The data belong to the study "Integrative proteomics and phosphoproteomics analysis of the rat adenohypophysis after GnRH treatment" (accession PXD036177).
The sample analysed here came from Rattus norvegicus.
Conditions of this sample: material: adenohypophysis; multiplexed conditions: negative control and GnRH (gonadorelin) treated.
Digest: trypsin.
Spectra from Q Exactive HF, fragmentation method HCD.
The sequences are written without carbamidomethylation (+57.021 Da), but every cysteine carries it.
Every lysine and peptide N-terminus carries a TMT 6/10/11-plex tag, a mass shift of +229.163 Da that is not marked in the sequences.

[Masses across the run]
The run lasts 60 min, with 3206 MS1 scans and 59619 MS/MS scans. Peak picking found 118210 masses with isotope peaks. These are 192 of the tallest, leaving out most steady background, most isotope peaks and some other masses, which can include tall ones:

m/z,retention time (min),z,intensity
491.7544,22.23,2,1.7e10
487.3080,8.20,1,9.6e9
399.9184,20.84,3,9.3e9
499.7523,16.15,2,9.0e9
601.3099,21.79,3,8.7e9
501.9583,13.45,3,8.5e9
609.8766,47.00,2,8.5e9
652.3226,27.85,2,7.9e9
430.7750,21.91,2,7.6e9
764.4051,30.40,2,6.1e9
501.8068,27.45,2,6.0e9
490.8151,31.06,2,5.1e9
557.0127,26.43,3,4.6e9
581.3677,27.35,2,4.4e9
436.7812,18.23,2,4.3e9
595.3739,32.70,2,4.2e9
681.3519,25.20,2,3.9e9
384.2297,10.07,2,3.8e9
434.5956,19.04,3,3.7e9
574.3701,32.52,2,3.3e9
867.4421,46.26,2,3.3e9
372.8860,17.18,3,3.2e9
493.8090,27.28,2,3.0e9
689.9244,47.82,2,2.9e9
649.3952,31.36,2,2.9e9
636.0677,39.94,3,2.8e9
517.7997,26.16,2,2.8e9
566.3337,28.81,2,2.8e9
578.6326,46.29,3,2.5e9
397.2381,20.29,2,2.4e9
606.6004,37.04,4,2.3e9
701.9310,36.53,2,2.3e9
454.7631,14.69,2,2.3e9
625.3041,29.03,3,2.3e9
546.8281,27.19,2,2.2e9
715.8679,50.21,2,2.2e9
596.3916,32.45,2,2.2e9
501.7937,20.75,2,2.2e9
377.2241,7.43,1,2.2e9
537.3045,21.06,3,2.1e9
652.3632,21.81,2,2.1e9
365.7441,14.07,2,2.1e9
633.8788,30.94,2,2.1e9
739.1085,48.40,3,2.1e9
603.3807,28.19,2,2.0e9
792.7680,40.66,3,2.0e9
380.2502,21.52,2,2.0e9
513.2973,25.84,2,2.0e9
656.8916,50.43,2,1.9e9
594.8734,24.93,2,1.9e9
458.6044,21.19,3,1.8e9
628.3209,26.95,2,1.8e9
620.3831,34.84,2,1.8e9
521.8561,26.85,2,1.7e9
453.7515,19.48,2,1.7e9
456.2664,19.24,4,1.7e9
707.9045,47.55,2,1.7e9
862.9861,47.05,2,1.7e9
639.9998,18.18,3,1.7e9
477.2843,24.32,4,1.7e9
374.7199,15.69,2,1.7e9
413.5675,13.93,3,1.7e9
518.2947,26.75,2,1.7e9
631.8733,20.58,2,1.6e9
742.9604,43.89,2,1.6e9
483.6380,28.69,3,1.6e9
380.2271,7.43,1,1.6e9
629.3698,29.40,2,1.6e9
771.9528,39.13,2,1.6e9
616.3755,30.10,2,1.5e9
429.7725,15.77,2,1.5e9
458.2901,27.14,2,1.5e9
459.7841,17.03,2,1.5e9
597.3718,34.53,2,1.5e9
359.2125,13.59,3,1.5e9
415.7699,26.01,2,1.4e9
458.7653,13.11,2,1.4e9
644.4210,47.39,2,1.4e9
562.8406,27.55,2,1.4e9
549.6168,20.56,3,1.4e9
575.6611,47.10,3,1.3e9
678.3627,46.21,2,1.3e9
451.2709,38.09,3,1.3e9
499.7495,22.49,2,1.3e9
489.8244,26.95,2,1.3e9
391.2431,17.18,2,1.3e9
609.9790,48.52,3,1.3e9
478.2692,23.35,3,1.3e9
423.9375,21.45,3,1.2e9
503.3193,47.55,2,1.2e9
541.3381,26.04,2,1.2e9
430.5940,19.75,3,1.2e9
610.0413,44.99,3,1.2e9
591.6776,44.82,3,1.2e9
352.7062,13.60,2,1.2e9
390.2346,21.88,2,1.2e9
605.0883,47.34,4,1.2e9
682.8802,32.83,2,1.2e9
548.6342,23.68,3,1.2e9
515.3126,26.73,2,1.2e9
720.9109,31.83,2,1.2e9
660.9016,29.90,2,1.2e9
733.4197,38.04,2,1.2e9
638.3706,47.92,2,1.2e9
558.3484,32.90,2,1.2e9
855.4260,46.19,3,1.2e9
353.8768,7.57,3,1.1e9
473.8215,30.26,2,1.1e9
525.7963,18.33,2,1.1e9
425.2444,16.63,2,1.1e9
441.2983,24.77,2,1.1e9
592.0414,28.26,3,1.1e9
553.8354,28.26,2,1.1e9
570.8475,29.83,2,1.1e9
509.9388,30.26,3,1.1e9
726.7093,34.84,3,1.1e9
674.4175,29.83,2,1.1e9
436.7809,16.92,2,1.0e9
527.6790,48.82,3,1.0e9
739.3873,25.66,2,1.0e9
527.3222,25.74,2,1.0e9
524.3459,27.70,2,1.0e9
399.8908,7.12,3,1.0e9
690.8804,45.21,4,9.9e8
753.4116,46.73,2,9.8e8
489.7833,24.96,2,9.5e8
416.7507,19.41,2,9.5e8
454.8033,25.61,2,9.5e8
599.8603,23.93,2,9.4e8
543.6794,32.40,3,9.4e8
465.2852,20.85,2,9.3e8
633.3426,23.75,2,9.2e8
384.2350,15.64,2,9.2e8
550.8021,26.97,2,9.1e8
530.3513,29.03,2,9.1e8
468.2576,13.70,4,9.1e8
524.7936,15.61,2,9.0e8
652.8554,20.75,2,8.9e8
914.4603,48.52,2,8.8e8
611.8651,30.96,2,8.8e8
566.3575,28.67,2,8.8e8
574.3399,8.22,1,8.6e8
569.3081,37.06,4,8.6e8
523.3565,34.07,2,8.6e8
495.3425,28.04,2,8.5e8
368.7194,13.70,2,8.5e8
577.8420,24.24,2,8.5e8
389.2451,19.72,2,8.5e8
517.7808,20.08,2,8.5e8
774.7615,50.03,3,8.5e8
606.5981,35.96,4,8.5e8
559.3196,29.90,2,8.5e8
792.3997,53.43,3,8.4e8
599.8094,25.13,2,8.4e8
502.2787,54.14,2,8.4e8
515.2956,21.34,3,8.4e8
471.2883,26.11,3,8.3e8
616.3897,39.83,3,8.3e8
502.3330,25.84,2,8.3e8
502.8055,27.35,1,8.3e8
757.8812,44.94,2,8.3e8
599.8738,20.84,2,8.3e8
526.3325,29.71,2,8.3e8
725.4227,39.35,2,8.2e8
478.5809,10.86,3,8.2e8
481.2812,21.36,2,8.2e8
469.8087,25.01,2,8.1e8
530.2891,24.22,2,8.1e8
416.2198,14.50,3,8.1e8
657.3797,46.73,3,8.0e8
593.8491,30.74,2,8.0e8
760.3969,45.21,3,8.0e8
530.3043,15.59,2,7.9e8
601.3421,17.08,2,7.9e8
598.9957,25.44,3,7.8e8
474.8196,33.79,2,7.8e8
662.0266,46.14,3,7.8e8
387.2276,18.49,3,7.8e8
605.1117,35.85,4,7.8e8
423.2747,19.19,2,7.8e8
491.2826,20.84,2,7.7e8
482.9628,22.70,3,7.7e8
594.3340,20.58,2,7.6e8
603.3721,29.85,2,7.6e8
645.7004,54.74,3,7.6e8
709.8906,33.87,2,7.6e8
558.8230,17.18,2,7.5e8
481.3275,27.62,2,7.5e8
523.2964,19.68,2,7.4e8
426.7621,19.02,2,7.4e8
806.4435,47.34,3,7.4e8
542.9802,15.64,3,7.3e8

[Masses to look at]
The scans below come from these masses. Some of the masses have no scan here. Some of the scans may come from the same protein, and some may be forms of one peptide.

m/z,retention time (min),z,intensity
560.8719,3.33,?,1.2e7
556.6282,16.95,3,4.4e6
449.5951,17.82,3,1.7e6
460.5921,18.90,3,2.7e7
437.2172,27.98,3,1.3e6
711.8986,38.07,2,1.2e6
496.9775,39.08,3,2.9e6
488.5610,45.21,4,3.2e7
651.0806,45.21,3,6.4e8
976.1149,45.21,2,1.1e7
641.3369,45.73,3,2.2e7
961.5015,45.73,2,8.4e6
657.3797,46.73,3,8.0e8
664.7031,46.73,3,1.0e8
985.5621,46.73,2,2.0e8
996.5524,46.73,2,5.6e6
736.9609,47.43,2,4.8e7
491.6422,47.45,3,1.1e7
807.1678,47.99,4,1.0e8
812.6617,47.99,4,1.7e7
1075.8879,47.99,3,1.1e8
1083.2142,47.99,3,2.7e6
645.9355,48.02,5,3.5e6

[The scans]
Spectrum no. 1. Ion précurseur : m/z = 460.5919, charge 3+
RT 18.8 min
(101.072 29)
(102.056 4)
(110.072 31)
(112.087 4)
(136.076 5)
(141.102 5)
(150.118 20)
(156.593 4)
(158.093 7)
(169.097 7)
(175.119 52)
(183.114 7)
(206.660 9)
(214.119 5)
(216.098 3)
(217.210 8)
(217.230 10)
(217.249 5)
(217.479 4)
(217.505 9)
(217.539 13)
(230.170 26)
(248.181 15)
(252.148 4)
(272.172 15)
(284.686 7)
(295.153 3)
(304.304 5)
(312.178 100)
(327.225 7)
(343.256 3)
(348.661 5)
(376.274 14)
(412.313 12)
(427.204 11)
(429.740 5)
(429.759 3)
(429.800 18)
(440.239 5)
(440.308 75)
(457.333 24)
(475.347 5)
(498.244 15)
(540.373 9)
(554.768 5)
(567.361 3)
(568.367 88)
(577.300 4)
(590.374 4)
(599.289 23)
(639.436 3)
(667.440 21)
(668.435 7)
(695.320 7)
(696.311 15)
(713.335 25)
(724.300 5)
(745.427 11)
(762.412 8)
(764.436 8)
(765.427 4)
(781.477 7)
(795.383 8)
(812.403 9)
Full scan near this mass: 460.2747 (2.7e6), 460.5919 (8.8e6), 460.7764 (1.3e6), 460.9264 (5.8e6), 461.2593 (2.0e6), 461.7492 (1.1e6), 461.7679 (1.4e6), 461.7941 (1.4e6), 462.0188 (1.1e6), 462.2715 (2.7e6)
Top candidate: PLQVNTADHR
Confidence in the match: firm
Protein: Fas associated factor family member 2 (Faf2, A0A0G2JTA0)
Marked peaks:
ion	m/z
immonium Q	101.072
immonium H	110.072
immonium R-NH3	112.087
y2^2	156.593
y1-NH3	158.093
y1	175.119
VN internal	214.119
NT internal	216.098
cleaved tag	230.170
y2-NH3	295.153
y2	312.178
b1	327.225
y6-NH3^2	348.661
a2	412.313
y3	427.204
b2	440.308
y4	498.244
a3	540.373
b3	568.367
y5	599.289
a4	639.436
b4	667.440
y6-H2O	695.320
y6-NH3	696.311
y6	713.335
b5	781.477
y7-NH3	795.383
y7	812.403

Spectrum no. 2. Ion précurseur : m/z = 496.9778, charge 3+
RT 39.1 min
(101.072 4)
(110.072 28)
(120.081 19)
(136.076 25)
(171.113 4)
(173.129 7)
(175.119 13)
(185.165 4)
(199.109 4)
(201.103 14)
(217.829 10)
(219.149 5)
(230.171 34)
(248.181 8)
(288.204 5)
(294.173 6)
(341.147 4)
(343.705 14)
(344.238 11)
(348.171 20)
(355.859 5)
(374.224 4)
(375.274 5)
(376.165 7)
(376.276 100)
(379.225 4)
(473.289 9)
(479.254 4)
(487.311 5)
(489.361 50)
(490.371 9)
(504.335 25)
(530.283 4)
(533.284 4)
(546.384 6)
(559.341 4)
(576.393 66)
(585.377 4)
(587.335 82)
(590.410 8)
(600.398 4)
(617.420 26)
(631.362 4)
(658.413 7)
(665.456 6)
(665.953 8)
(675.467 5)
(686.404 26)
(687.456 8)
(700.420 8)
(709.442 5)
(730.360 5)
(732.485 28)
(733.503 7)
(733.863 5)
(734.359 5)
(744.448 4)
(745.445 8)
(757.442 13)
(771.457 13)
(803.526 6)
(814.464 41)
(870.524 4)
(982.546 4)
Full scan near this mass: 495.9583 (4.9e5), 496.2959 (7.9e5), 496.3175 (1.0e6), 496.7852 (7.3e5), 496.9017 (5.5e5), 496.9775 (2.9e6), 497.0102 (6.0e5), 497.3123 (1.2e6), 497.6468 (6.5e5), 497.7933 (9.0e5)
Top candidate: VSGNLATIQK
Confidence in the match: firm
Protein: Rho GTPase-activating protein 15 (Arhgap15, Q6AYC5)
Marked peaks:
ion	m/z
immonium Q	101.072
cleaved tag	230.171
y1	376.276
b3	473.289
y2-NH3	487.311
y2	504.335
a4	559.341
b4	587.335
y3-NH3	600.398
y3	617.420
b5	700.420
b6	771.457

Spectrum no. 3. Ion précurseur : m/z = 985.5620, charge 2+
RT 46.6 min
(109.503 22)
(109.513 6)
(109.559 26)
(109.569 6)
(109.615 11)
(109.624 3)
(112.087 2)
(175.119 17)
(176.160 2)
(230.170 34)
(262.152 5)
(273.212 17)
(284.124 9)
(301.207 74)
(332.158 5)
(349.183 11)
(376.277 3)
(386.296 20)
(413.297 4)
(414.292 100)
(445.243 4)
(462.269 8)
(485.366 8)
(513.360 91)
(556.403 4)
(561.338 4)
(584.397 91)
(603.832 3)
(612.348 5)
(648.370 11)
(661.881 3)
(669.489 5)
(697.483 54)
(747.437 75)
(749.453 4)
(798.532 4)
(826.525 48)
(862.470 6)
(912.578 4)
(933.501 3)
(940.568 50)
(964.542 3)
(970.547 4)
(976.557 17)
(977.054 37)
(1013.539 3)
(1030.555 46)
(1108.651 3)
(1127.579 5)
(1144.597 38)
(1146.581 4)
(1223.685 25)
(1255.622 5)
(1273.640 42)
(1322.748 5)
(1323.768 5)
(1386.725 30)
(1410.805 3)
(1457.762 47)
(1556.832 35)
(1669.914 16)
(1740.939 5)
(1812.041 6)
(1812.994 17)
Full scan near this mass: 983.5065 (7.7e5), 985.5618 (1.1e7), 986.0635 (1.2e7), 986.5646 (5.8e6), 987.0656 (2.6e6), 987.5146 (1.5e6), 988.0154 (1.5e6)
Top candidate: AIVAIENPADVSVISSR
Confidence in the match: firm
Protein: Small ribosomal subunit protein uS2 (Rpsa, P38983)
Marked peaks:
ion	m/z
immonium R-NH3	112.087
y1	175.119
cleaved tag	230.170
y2	262.152
a1	273.212
PAD internal	284.124
b1	301.207
y3-NH3	332.158
y3	349.183
a2	386.296
b2	414.292
y4-NH3	445.243
y4	462.269
a3	485.366
b3	513.360
a4	556.403
y5	561.338
b4	584.397
y6	648.370
a5	669.489
b5	697.483
y7	747.437
a6	798.532
b6	826.525
y8	862.470
a7	912.578
y9	933.501
b7	940.568
precursor-H2O^2	976.557
precursor-NH3^2	977.054
y10	1030.555
b9	1108.651
y11-NH3	1127.579
y11	1144.597
b10	1223.685
y12-H2O	1255.622
y12	1273.640
b11	1322.748
y13	1386.725
y14	1457.762
y15	1556.832
y16	1669.914

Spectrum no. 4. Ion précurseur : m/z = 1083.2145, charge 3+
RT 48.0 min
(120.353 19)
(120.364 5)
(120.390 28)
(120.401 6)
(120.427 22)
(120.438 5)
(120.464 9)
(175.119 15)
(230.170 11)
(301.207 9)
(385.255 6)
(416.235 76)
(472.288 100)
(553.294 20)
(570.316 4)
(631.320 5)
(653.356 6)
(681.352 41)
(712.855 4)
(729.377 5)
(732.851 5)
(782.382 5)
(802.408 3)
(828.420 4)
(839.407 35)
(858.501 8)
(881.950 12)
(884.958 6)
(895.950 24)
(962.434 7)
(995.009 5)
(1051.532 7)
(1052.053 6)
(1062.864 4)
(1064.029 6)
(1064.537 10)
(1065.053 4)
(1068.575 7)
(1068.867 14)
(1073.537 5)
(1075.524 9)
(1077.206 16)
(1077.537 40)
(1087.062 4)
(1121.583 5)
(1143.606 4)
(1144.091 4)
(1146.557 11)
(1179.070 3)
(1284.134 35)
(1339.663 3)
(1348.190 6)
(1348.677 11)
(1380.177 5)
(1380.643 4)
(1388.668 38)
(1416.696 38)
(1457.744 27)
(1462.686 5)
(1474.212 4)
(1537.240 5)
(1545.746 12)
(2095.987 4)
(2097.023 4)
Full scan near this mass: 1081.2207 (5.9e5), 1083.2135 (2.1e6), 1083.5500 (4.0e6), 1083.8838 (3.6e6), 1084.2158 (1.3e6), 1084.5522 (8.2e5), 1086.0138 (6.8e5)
Top candidate: no peptide assigned

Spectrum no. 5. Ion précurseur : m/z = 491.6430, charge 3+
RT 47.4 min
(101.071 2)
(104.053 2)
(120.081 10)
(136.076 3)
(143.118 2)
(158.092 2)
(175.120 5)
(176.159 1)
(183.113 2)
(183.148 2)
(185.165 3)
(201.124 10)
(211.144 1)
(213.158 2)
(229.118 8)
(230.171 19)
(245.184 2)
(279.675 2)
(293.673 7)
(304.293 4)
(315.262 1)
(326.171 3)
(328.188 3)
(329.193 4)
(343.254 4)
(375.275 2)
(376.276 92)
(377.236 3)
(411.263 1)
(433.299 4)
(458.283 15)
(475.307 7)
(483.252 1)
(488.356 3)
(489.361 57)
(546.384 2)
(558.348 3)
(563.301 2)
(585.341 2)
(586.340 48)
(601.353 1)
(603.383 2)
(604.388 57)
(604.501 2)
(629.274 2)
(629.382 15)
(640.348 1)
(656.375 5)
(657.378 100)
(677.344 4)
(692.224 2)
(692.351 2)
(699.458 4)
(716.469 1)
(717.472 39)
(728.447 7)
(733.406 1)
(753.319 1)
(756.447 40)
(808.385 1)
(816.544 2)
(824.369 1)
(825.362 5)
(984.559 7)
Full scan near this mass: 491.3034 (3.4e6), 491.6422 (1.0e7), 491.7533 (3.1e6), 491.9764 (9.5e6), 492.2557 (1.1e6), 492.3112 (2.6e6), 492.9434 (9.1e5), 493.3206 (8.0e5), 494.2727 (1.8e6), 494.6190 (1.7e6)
Top candidate: LDQAVLDLK
Confidence in the match: firm
Protein: Protein unc-45 homolog A (Unc45a, Q32PZ3)
Marked peaks:
ion	m/z
immonium Q	101.071
VL-CO internal	185.165
LD-CO internal	201.124
VL internal	213.158
LD internal	229.118
cleaved tag	230.171
y2^2	245.184
a1	315.262
VLD internal	328.188
b1	343.254
y1	376.276
b2	458.283
y2	489.361
a3	558.348
b3	586.340
y3	604.388
a4	629.382
b4-NH3	640.348
b4	657.378
y4-H2O	699.458
y4	717.472
a5	728.447
b5	756.447
y5	816.544
b7	984.559

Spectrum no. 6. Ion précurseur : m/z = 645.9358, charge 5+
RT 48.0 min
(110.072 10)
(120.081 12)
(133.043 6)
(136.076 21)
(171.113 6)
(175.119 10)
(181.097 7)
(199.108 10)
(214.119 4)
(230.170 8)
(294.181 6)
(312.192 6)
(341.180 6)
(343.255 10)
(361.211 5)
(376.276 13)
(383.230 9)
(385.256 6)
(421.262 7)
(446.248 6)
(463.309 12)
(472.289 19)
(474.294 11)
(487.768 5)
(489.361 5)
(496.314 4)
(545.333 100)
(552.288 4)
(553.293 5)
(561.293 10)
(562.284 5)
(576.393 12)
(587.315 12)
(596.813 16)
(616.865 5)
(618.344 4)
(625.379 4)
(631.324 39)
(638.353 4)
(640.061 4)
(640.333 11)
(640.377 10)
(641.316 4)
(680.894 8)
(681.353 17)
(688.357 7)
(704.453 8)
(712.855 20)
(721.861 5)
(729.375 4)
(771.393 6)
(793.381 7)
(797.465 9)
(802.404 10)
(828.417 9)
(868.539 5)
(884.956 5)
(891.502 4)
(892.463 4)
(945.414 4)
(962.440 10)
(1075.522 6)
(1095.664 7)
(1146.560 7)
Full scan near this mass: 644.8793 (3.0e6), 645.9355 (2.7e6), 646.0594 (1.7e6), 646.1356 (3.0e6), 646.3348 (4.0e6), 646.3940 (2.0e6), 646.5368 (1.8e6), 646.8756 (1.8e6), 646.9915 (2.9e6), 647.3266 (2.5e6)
Top candidate: ADHQPLTEASYVNLPTIALCNTDSPLR
Confidence in the match: firm
Protein: Small ribosomal subunit protein uS2 (Rpsa, P38983)
Marked peaks:
ion	m/z
immonium H	110.072
immonium C(cam)	133.043
immonium Y	136.076
PT-CO internal	171.113
y1	175.119
PT-H2O internal	181.097
PT internal	199.108
VN internal	214.119
cleaved tag	230.170
PLT-H2O internal	294.181
PLT internal	312.192
b4^2	341.180
PTIA internal	383.230
y3	385.256
b6^2	446.248
y4	472.289
b7-H2O^2	487.768
PTIAL internal	496.314
b8-H2O^2	552.288
b3	553.293
b8^2	561.293
y5	587.315
b9^2	596.813
b10-H2O^2	631.324
b10^2	640.333
b4	681.353
y6	688.357
b11-H2O^2	712.855
b11^2	721.861
y13^2	729.375
b12^2	771.393
y7	802.404
b13^2	828.417
b14^2	884.956
y8-NH3	945.414
y8	962.440
y9	1075.522
y10	1146.560
Likely interfering peptide: IPLLSDLNHQISK (3+), giving y1 376.276, y2 463.309, y3 576.393, y4 704.453, b6 868.539, b8 1095.664

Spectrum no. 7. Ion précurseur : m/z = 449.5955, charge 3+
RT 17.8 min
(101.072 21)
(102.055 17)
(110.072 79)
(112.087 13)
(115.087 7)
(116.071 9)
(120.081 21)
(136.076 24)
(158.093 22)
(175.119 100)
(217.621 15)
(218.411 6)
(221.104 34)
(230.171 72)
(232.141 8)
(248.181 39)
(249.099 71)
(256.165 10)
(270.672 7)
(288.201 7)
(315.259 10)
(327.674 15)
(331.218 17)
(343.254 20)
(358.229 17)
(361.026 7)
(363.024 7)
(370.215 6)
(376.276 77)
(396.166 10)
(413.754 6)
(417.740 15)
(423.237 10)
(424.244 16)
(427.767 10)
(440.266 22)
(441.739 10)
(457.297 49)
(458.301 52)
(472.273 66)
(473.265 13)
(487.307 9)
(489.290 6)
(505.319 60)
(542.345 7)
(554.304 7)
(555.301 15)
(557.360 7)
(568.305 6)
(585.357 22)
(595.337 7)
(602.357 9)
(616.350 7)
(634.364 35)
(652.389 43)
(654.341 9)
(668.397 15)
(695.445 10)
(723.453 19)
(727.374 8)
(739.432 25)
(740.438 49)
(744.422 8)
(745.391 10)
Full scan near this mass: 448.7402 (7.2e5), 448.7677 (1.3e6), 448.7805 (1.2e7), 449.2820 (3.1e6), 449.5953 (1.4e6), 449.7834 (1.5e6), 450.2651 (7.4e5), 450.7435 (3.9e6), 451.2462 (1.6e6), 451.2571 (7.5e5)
Top candidate: QNLQEEK
Confidence in the match: firm
Protein: Fas associated factor family member 2 (Faf2, A0A0G2JTA0)
Marked peaks:
ion	m/z
immonium Q	101.072
immonium E	102.055
cleaved tag	230.171
b1	358.229
y1	376.276
b2	472.273
y2-H2O	487.307
y2	505.319
a3	557.360
b3	585.357
y3-H2O	616.350
y3	634.364
y4-NH3	745.391

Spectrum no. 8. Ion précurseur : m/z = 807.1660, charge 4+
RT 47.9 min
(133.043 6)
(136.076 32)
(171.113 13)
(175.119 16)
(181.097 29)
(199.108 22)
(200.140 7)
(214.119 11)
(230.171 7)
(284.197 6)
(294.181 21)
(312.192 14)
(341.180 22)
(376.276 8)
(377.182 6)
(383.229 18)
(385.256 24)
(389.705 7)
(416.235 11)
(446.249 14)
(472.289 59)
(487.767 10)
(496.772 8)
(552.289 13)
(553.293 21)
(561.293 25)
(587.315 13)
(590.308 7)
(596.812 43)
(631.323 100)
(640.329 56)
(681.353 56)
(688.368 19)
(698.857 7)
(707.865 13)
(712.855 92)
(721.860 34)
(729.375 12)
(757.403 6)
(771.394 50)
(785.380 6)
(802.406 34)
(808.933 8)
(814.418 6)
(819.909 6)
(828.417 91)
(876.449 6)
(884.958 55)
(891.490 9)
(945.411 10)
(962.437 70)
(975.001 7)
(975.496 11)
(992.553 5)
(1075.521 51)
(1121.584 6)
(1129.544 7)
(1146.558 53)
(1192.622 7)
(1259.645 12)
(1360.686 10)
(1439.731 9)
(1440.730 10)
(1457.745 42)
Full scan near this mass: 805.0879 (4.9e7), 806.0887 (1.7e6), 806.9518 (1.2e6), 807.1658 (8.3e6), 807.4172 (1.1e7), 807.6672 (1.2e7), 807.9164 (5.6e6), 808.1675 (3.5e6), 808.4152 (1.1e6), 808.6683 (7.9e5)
Same neutral mass as scan 6, in a different charge state and at about the same time. The peaks in common include scan 6's y4, y5, y6, y7, y8, y9, y10 and y13^2.
Top candidate: ADHQPLTEASYVNLPTIALCNTDSPLR
Confidence in the match: firm
Protein: Small ribosomal subunit protein uS2 (Rpsa, P38983)
Marked peaks:
ion	m/z
immonium C(cam)	133.043
immonium Y	136.076
PT-CO internal	171.113
y1	175.119
PT-H2O internal	181.097
PT internal	199.108
VN internal	214.119
cleaved tag	230.171
PLT-H2O internal	294.181
PLT internal	312.192
b4^2	341.180
YVN internal	377.182
PTIA internal	383.229
y3	385.256
b5^2	389.705
b2	416.235
b6^2	446.249
y4	472.289
b7-H2O^2	487.767
b7^2	496.772
b8-H2O^2	552.289
b3	553.293
b8^2	561.293
y5	587.315
b9^2	596.812
b10-H2O^2	631.323
b10^2	640.329
b4	681.353
y6	688.368
b11-H2O^2	712.855
b11^2	721.860
y13^2	729.375
b12^2	771.394
y7-NH3	785.380
y7	802.406
b13-NH3^2	819.909
b13^2	828.417
b14-NH3^2	876.449
b14^2	884.958
b6	891.490
y8-NH3	945.411
y8	962.437
b16-H2O^2	975.001
b16-H2O^2+i	975.496
y9	1075.521
b8	1121.584
y10	1146.558
b9	1192.622
y11	1259.645
y12	1360.686
y13-H2O	1439.731
y13-NH3	1440.730
y13	1457.745

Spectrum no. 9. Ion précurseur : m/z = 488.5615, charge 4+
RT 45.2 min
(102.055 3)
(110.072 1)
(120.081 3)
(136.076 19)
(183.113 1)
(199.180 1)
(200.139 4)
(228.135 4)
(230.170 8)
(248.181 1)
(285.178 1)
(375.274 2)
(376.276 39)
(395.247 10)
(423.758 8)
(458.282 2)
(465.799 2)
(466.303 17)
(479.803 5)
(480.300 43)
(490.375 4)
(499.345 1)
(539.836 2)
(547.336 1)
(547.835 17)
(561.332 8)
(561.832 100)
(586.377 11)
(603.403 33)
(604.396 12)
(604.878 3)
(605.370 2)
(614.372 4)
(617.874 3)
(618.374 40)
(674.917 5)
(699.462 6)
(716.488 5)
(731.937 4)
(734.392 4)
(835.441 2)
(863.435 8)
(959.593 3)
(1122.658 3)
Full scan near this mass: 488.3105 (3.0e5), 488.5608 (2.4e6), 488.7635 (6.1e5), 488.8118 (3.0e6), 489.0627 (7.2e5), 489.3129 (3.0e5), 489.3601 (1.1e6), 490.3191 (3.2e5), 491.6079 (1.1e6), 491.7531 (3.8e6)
Top candidate: KSDGIYIINLK
Confidence in the match: firm
Protein: Small ribosomal subunit protein uS2 (Rpsa, P38983)
Marked peaks:
ion	m/z
immonium Y	136.076
IN-CO internal	200.139
IN internal	228.135
cleaved tag	230.170
y1	376.276
b3^2	395.247
b4^2	423.758
b5^2	480.300
b6^2	561.832
y3-NH3	586.377
y3	603.403
b7^2	618.374
b8^2	674.917
y4-NH3	699.462
y4	716.488
b9^2	731.937
b5	959.593
b6	1122.658

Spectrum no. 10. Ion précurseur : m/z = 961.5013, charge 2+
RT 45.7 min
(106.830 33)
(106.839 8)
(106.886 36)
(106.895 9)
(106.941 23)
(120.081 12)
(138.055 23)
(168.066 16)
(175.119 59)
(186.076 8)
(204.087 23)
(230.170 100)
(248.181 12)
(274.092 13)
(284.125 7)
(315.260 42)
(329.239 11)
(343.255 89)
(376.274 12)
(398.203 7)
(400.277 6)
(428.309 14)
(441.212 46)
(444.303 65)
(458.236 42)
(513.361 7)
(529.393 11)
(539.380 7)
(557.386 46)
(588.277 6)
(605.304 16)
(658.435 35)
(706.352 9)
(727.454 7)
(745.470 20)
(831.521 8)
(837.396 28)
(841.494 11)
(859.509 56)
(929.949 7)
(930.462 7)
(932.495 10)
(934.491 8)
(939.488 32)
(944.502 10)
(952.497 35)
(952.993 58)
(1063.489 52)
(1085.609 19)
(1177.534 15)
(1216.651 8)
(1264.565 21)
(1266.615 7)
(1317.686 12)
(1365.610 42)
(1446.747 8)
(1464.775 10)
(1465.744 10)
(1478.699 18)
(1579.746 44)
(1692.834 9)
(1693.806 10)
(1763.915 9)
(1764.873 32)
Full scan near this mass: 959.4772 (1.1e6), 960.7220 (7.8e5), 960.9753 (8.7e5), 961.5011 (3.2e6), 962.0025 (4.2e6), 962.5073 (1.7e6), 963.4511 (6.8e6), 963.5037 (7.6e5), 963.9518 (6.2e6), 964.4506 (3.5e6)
Top candidate: LTITSNPEMTFPGER
Confidence in the match: firm
Protein: Protein unc-45 homolog A (Unc45a, Q32PZ3)
Marked peaks:
ion	m/z
immonium F	120.081
y1	175.119
cleaved tag	230.170
PGE internal	284.125
a1	315.260
b1	343.255
y4-NH3	441.212
b2	444.303
y4	458.236
a3	529.393
b3-H2O	539.380
b3	557.386
y5-NH3	588.277
y5	605.304
b4	658.435
y6	706.352
b5-H2O	727.454
b5	745.470
a6	831.521
y7	837.396
b6-H2O	841.494
b6	859.509
precursor-H2O^2	952.497
precursor-NH3^2	952.993
y9	1063.489
b8	1085.609
y10	1177.534
b9	1216.651
y11	1264.565
b10	1317.686
y12	1365.610
b11-H2O	1446.747
b11	1464.775
y13	1478.699
y14	1579.746

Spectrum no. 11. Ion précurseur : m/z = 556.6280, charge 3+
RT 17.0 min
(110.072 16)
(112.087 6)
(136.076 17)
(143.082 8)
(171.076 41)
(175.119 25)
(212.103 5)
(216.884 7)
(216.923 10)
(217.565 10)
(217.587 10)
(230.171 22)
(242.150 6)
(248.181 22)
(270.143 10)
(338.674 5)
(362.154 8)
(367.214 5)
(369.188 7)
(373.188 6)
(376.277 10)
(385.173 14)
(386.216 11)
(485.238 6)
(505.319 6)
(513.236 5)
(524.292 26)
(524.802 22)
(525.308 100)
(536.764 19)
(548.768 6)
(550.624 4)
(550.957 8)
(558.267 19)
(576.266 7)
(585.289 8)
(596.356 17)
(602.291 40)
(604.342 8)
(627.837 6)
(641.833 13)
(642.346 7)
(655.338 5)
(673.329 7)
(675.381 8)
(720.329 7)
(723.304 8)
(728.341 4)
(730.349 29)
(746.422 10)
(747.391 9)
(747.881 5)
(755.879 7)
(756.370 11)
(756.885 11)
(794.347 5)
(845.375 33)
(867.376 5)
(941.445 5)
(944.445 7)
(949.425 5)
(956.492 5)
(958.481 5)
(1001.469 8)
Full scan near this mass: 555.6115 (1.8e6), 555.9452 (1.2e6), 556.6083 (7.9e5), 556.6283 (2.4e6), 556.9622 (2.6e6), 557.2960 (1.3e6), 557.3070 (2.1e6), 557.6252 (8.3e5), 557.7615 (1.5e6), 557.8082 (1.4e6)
Top candidate: EDRDVNNPLPNR
Confidence in the match: firm
Protein: N-acetylgalactosaminyltransferase 7 (Galnt7, Q9R0C5)
Marked peaks:
ion	m/z
immonium R-NH3	112.087
y1	175.119
cleaved tag	230.171
y3-NH3	369.188
b4^2	373.188
y3	386.216
b7^2	536.764
precursor-H2O^3	550.624
precursor-NH3^3	550.957
b8^2	585.289
y5	596.356
b9^2	641.833
y11^2	655.338
b4-NH3	728.341
b11^2	747.391
b6-NH3	941.445
b6	958.481

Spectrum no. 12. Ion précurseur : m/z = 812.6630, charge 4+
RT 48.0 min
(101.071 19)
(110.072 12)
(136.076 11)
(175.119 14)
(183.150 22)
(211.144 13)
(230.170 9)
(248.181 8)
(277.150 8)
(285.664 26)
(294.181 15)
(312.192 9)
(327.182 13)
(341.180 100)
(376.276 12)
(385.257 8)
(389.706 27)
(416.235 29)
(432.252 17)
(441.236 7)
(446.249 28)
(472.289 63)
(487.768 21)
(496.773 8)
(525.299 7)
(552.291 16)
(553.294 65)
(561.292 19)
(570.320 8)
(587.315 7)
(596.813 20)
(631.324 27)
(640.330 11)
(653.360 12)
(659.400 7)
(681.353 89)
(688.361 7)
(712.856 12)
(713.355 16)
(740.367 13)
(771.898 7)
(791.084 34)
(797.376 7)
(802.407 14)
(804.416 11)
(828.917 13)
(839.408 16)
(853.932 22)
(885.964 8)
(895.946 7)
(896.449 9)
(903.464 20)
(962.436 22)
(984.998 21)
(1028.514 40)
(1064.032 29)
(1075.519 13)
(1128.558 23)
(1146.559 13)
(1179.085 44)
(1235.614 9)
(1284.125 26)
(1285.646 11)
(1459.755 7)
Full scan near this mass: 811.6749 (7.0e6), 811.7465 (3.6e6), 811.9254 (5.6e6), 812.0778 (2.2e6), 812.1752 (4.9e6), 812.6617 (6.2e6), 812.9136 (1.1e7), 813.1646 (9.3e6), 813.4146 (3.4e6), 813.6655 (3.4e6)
Top candidate: unknown

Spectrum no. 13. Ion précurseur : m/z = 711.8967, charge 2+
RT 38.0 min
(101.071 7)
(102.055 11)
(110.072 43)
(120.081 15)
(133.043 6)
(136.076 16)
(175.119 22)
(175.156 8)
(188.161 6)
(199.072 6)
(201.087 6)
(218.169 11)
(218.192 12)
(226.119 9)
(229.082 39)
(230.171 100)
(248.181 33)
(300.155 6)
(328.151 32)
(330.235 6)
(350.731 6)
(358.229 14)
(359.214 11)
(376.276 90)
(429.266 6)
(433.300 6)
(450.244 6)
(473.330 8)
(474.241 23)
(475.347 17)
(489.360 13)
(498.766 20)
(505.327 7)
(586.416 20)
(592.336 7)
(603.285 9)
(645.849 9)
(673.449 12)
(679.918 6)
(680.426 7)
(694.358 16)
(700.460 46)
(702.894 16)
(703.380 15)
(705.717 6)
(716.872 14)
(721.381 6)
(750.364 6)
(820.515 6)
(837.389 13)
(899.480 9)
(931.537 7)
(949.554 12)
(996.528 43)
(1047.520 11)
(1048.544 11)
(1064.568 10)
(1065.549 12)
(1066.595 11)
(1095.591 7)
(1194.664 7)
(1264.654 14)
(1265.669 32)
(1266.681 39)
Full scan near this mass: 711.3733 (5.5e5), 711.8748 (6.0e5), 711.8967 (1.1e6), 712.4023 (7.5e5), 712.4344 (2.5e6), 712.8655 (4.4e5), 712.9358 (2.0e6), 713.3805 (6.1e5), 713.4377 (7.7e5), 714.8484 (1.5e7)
Top candidate: EDEFSPLK
Confidence in the match: firm
Protein: UDP-N-acetylglucosamine pyrophosphorylase 1 (Uap1, D3ZF39)
Marked peaks:
ion	m/z
immonium E	102.055
immonium F	120.081
cleaved tag	230.171
b1	359.214
y1	376.276
b2	474.241
y2	489.360
y3	586.416
b3	603.285
y4	673.449
precursor-H2O^2	702.894
precursor-NH3^2	703.380
b4	750.364
y5	820.515
b5	837.389
y6-H2O	931.537
y6	949.554
b7	1047.520
y7	1064.568

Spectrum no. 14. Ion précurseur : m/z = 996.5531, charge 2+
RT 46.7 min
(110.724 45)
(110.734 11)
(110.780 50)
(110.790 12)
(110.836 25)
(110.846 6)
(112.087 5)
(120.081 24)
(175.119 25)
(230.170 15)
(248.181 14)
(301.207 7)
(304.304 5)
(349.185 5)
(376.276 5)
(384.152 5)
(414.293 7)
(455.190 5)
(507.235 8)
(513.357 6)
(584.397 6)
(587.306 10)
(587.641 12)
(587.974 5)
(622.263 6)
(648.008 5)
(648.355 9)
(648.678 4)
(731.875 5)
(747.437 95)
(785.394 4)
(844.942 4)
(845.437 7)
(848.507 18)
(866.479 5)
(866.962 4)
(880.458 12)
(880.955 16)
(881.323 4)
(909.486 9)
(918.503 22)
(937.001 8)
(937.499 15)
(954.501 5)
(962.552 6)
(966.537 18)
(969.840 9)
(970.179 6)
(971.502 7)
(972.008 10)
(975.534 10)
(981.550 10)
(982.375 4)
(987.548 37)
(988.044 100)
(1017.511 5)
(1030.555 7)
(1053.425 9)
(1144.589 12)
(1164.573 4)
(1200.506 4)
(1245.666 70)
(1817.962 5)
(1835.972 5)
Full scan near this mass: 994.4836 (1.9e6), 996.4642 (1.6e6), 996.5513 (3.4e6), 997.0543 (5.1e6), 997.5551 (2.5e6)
Compared with scan 3, the neutral mass is about 21.98 Da heavier. Recurring here: scan 3's b2, b3, b4, y1, y3, y7, y10 and y11. Moved by the same mass: scan 3's b6 to 848.507, b7 to 962.552, b10 to 1245.666.
Top candidate: AIVAIENPADVSVISSR with a sodium ion in place of a proton (+21.982 Da); the site is not settled
Confidence in the match: good
Protein: Small ribosomal subunit protein uS2 (Rpsa, P38983)
Marked peaks:
ion	m/z
immonium R-NH3	112.087
y1	175.119
cleaved tag	230.170
b1	301.207
y3	349.185
b2	414.293
b3	513.357
b4	584.397
y7	747.437
y8-NH3	845.437
b6	848.507
b7	962.552
precursor-H2O^2	987.548
precursor-NH3^2	988.044
y10	1030.555
y11	1144.589
b10	1245.666
b16	1817.962

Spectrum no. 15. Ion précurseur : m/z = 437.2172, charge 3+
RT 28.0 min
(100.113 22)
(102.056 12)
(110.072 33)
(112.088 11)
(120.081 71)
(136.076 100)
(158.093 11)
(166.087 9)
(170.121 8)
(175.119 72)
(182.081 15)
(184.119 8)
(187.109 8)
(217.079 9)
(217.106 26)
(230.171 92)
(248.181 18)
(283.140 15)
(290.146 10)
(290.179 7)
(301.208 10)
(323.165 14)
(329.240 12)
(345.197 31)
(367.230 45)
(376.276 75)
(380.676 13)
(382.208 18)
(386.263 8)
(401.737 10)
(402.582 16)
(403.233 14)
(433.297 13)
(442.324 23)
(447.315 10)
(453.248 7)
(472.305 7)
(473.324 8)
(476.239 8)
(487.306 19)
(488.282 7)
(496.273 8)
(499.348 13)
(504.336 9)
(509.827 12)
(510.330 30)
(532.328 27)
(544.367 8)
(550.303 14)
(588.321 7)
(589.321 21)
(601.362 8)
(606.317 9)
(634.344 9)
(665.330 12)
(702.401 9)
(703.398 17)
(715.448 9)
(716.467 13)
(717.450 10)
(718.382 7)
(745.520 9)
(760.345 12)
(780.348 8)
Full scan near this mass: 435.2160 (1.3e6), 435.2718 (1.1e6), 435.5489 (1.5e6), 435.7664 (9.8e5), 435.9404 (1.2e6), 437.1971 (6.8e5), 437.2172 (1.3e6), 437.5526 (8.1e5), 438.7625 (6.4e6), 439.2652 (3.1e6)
Top candidate: HYDDFLDR
Confidence in the match: firm
Protein: DNA polymerase lambda (Poll, Q5RKI3)
Marked peaks:
ion	m/z
immonium H	110.072
immonium R-NH3	112.088
immonium F	120.081
immonium Y	136.076
y1-NH3	158.093
y1	175.119
b1^2	184.119
cleaved tag	230.171
y2	290.146
b3^2	323.165
b1	367.230
b4^2	380.676
y3	403.233
y4	550.303
y5	665.330
b4	760.345
y6	780.348

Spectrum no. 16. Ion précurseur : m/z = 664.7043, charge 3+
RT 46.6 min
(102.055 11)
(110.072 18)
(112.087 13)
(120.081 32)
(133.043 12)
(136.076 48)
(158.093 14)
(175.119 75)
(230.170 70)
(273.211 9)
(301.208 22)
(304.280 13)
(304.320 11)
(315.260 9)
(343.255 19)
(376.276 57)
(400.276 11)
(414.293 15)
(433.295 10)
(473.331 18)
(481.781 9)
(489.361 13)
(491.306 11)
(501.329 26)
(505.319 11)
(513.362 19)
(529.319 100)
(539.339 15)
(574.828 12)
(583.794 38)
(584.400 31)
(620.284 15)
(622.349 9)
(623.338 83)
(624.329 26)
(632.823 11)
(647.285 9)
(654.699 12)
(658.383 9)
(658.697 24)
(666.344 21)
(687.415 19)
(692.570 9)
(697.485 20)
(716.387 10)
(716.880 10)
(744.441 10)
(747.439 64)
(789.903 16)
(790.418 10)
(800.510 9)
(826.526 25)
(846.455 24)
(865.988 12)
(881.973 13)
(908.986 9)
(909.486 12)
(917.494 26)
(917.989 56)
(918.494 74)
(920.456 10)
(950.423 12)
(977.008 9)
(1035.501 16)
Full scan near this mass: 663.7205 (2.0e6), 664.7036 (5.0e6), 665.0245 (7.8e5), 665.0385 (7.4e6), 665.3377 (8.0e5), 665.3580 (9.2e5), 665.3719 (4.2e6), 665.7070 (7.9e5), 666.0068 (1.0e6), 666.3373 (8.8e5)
The same neutral mass as scan 14, in a different charge state and at about the same time. A modification may sit on another residue here, which would move the fragments between the two sites. Recurring here: scan 14's b1, b2, b3, b4, y1 and y7.
Top candidate: AIVAIENPADVSVISSR + a sodium ion in place of a proton (+21.982 Da) (site open)
Confidence in the match: good
Protein: Small ribosomal subunit protein uS2 (Rpsa, P38983)
Marked peaks:
ion	m/z
immonium E	102.055
immonium R-NH3	112.087
y1-NH3	158.093
y1	175.119
cleaved tag	230.170
a1	273.211
b1	301.208
b2	414.293
b3	513.362
y11^2	583.794
b4	584.400
precursor-H2O^3	658.697
b5	697.485
y7	747.439
b6	826.526
y16^2	846.455

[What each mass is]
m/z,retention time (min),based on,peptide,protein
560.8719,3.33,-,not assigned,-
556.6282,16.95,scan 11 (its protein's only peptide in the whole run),EDRDVNNPLPNR,Galnt7 (rests on one peptide)
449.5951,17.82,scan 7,QNLQEEK,Faf2
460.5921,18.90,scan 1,PLQVNTADHR,Faf2
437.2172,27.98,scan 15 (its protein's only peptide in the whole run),HYDDFLDR,Poll (rests on one peptide)
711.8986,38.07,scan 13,EDEFSPLK,Uap1
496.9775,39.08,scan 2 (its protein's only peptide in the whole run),VSGNLATIQK,Arhgap15 (rests on one peptide)
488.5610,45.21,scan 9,KSDGIYIINLK,Rpsa
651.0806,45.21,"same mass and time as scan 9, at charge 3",KSDGIYIINLK,Rpsa
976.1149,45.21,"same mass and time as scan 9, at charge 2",KSDGIYIINLK,Rpsa
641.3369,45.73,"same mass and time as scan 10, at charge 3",LTITSNPEMTFPGER,Unc45a
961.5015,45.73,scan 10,LTITSNPEMTFPGER,Unc45a
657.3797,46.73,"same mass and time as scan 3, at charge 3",AIVAIENPADVSVISSR,Rpsa
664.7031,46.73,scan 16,"AIVAIENPADVSVISSR and a sodium ion in place of a proton (+21.982 Da), position not fixed by the fragments",Rpsa
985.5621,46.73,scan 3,AIVAIENPADVSVISSR,Rpsa
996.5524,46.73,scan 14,"AIVAIENPADVSVISSR, carrying a sodium ion in place of a proton (+21.982 Da) at an undetermined site",Rpsa
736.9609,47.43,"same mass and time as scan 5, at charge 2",LDQAVLDLK,Unc45a
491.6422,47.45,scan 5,LDQAVLDLK,Unc45a
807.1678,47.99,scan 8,ADHQPLTEASYVNLPTIALCNTDSPLR,Rpsa
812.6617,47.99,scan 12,not assigned,-
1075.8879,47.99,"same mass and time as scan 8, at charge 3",ADHQPLTEASYVNLPTIALCNTDSPLR,Rpsa
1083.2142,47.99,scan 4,not assigned,-
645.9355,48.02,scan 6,ADHQPLTEASYVNLPTIALCNTDSPLR,Rpsa

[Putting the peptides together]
- Scans 1 and 7: 2 peptides of Fas associated factor family member 2 (Faf2, A0A0G2JTA0). These scans cover residues 68-77 and 337-343 of its 445 residues.
- Scans 3, 6, 8, 9, 14 and 16: 3 peptides of Small ribosomal subunit protein uS2 (Rpsa, P38983). These scans cover residues 42-52, 64-80 and 129-155 of its 295 residues.
- Scans 5 and 10: 2 peptides of Protein unc-45 homolog A (Unc45a, Q32PZ3). These scans cover residues 108-116 and 715-729 of its 944 residues.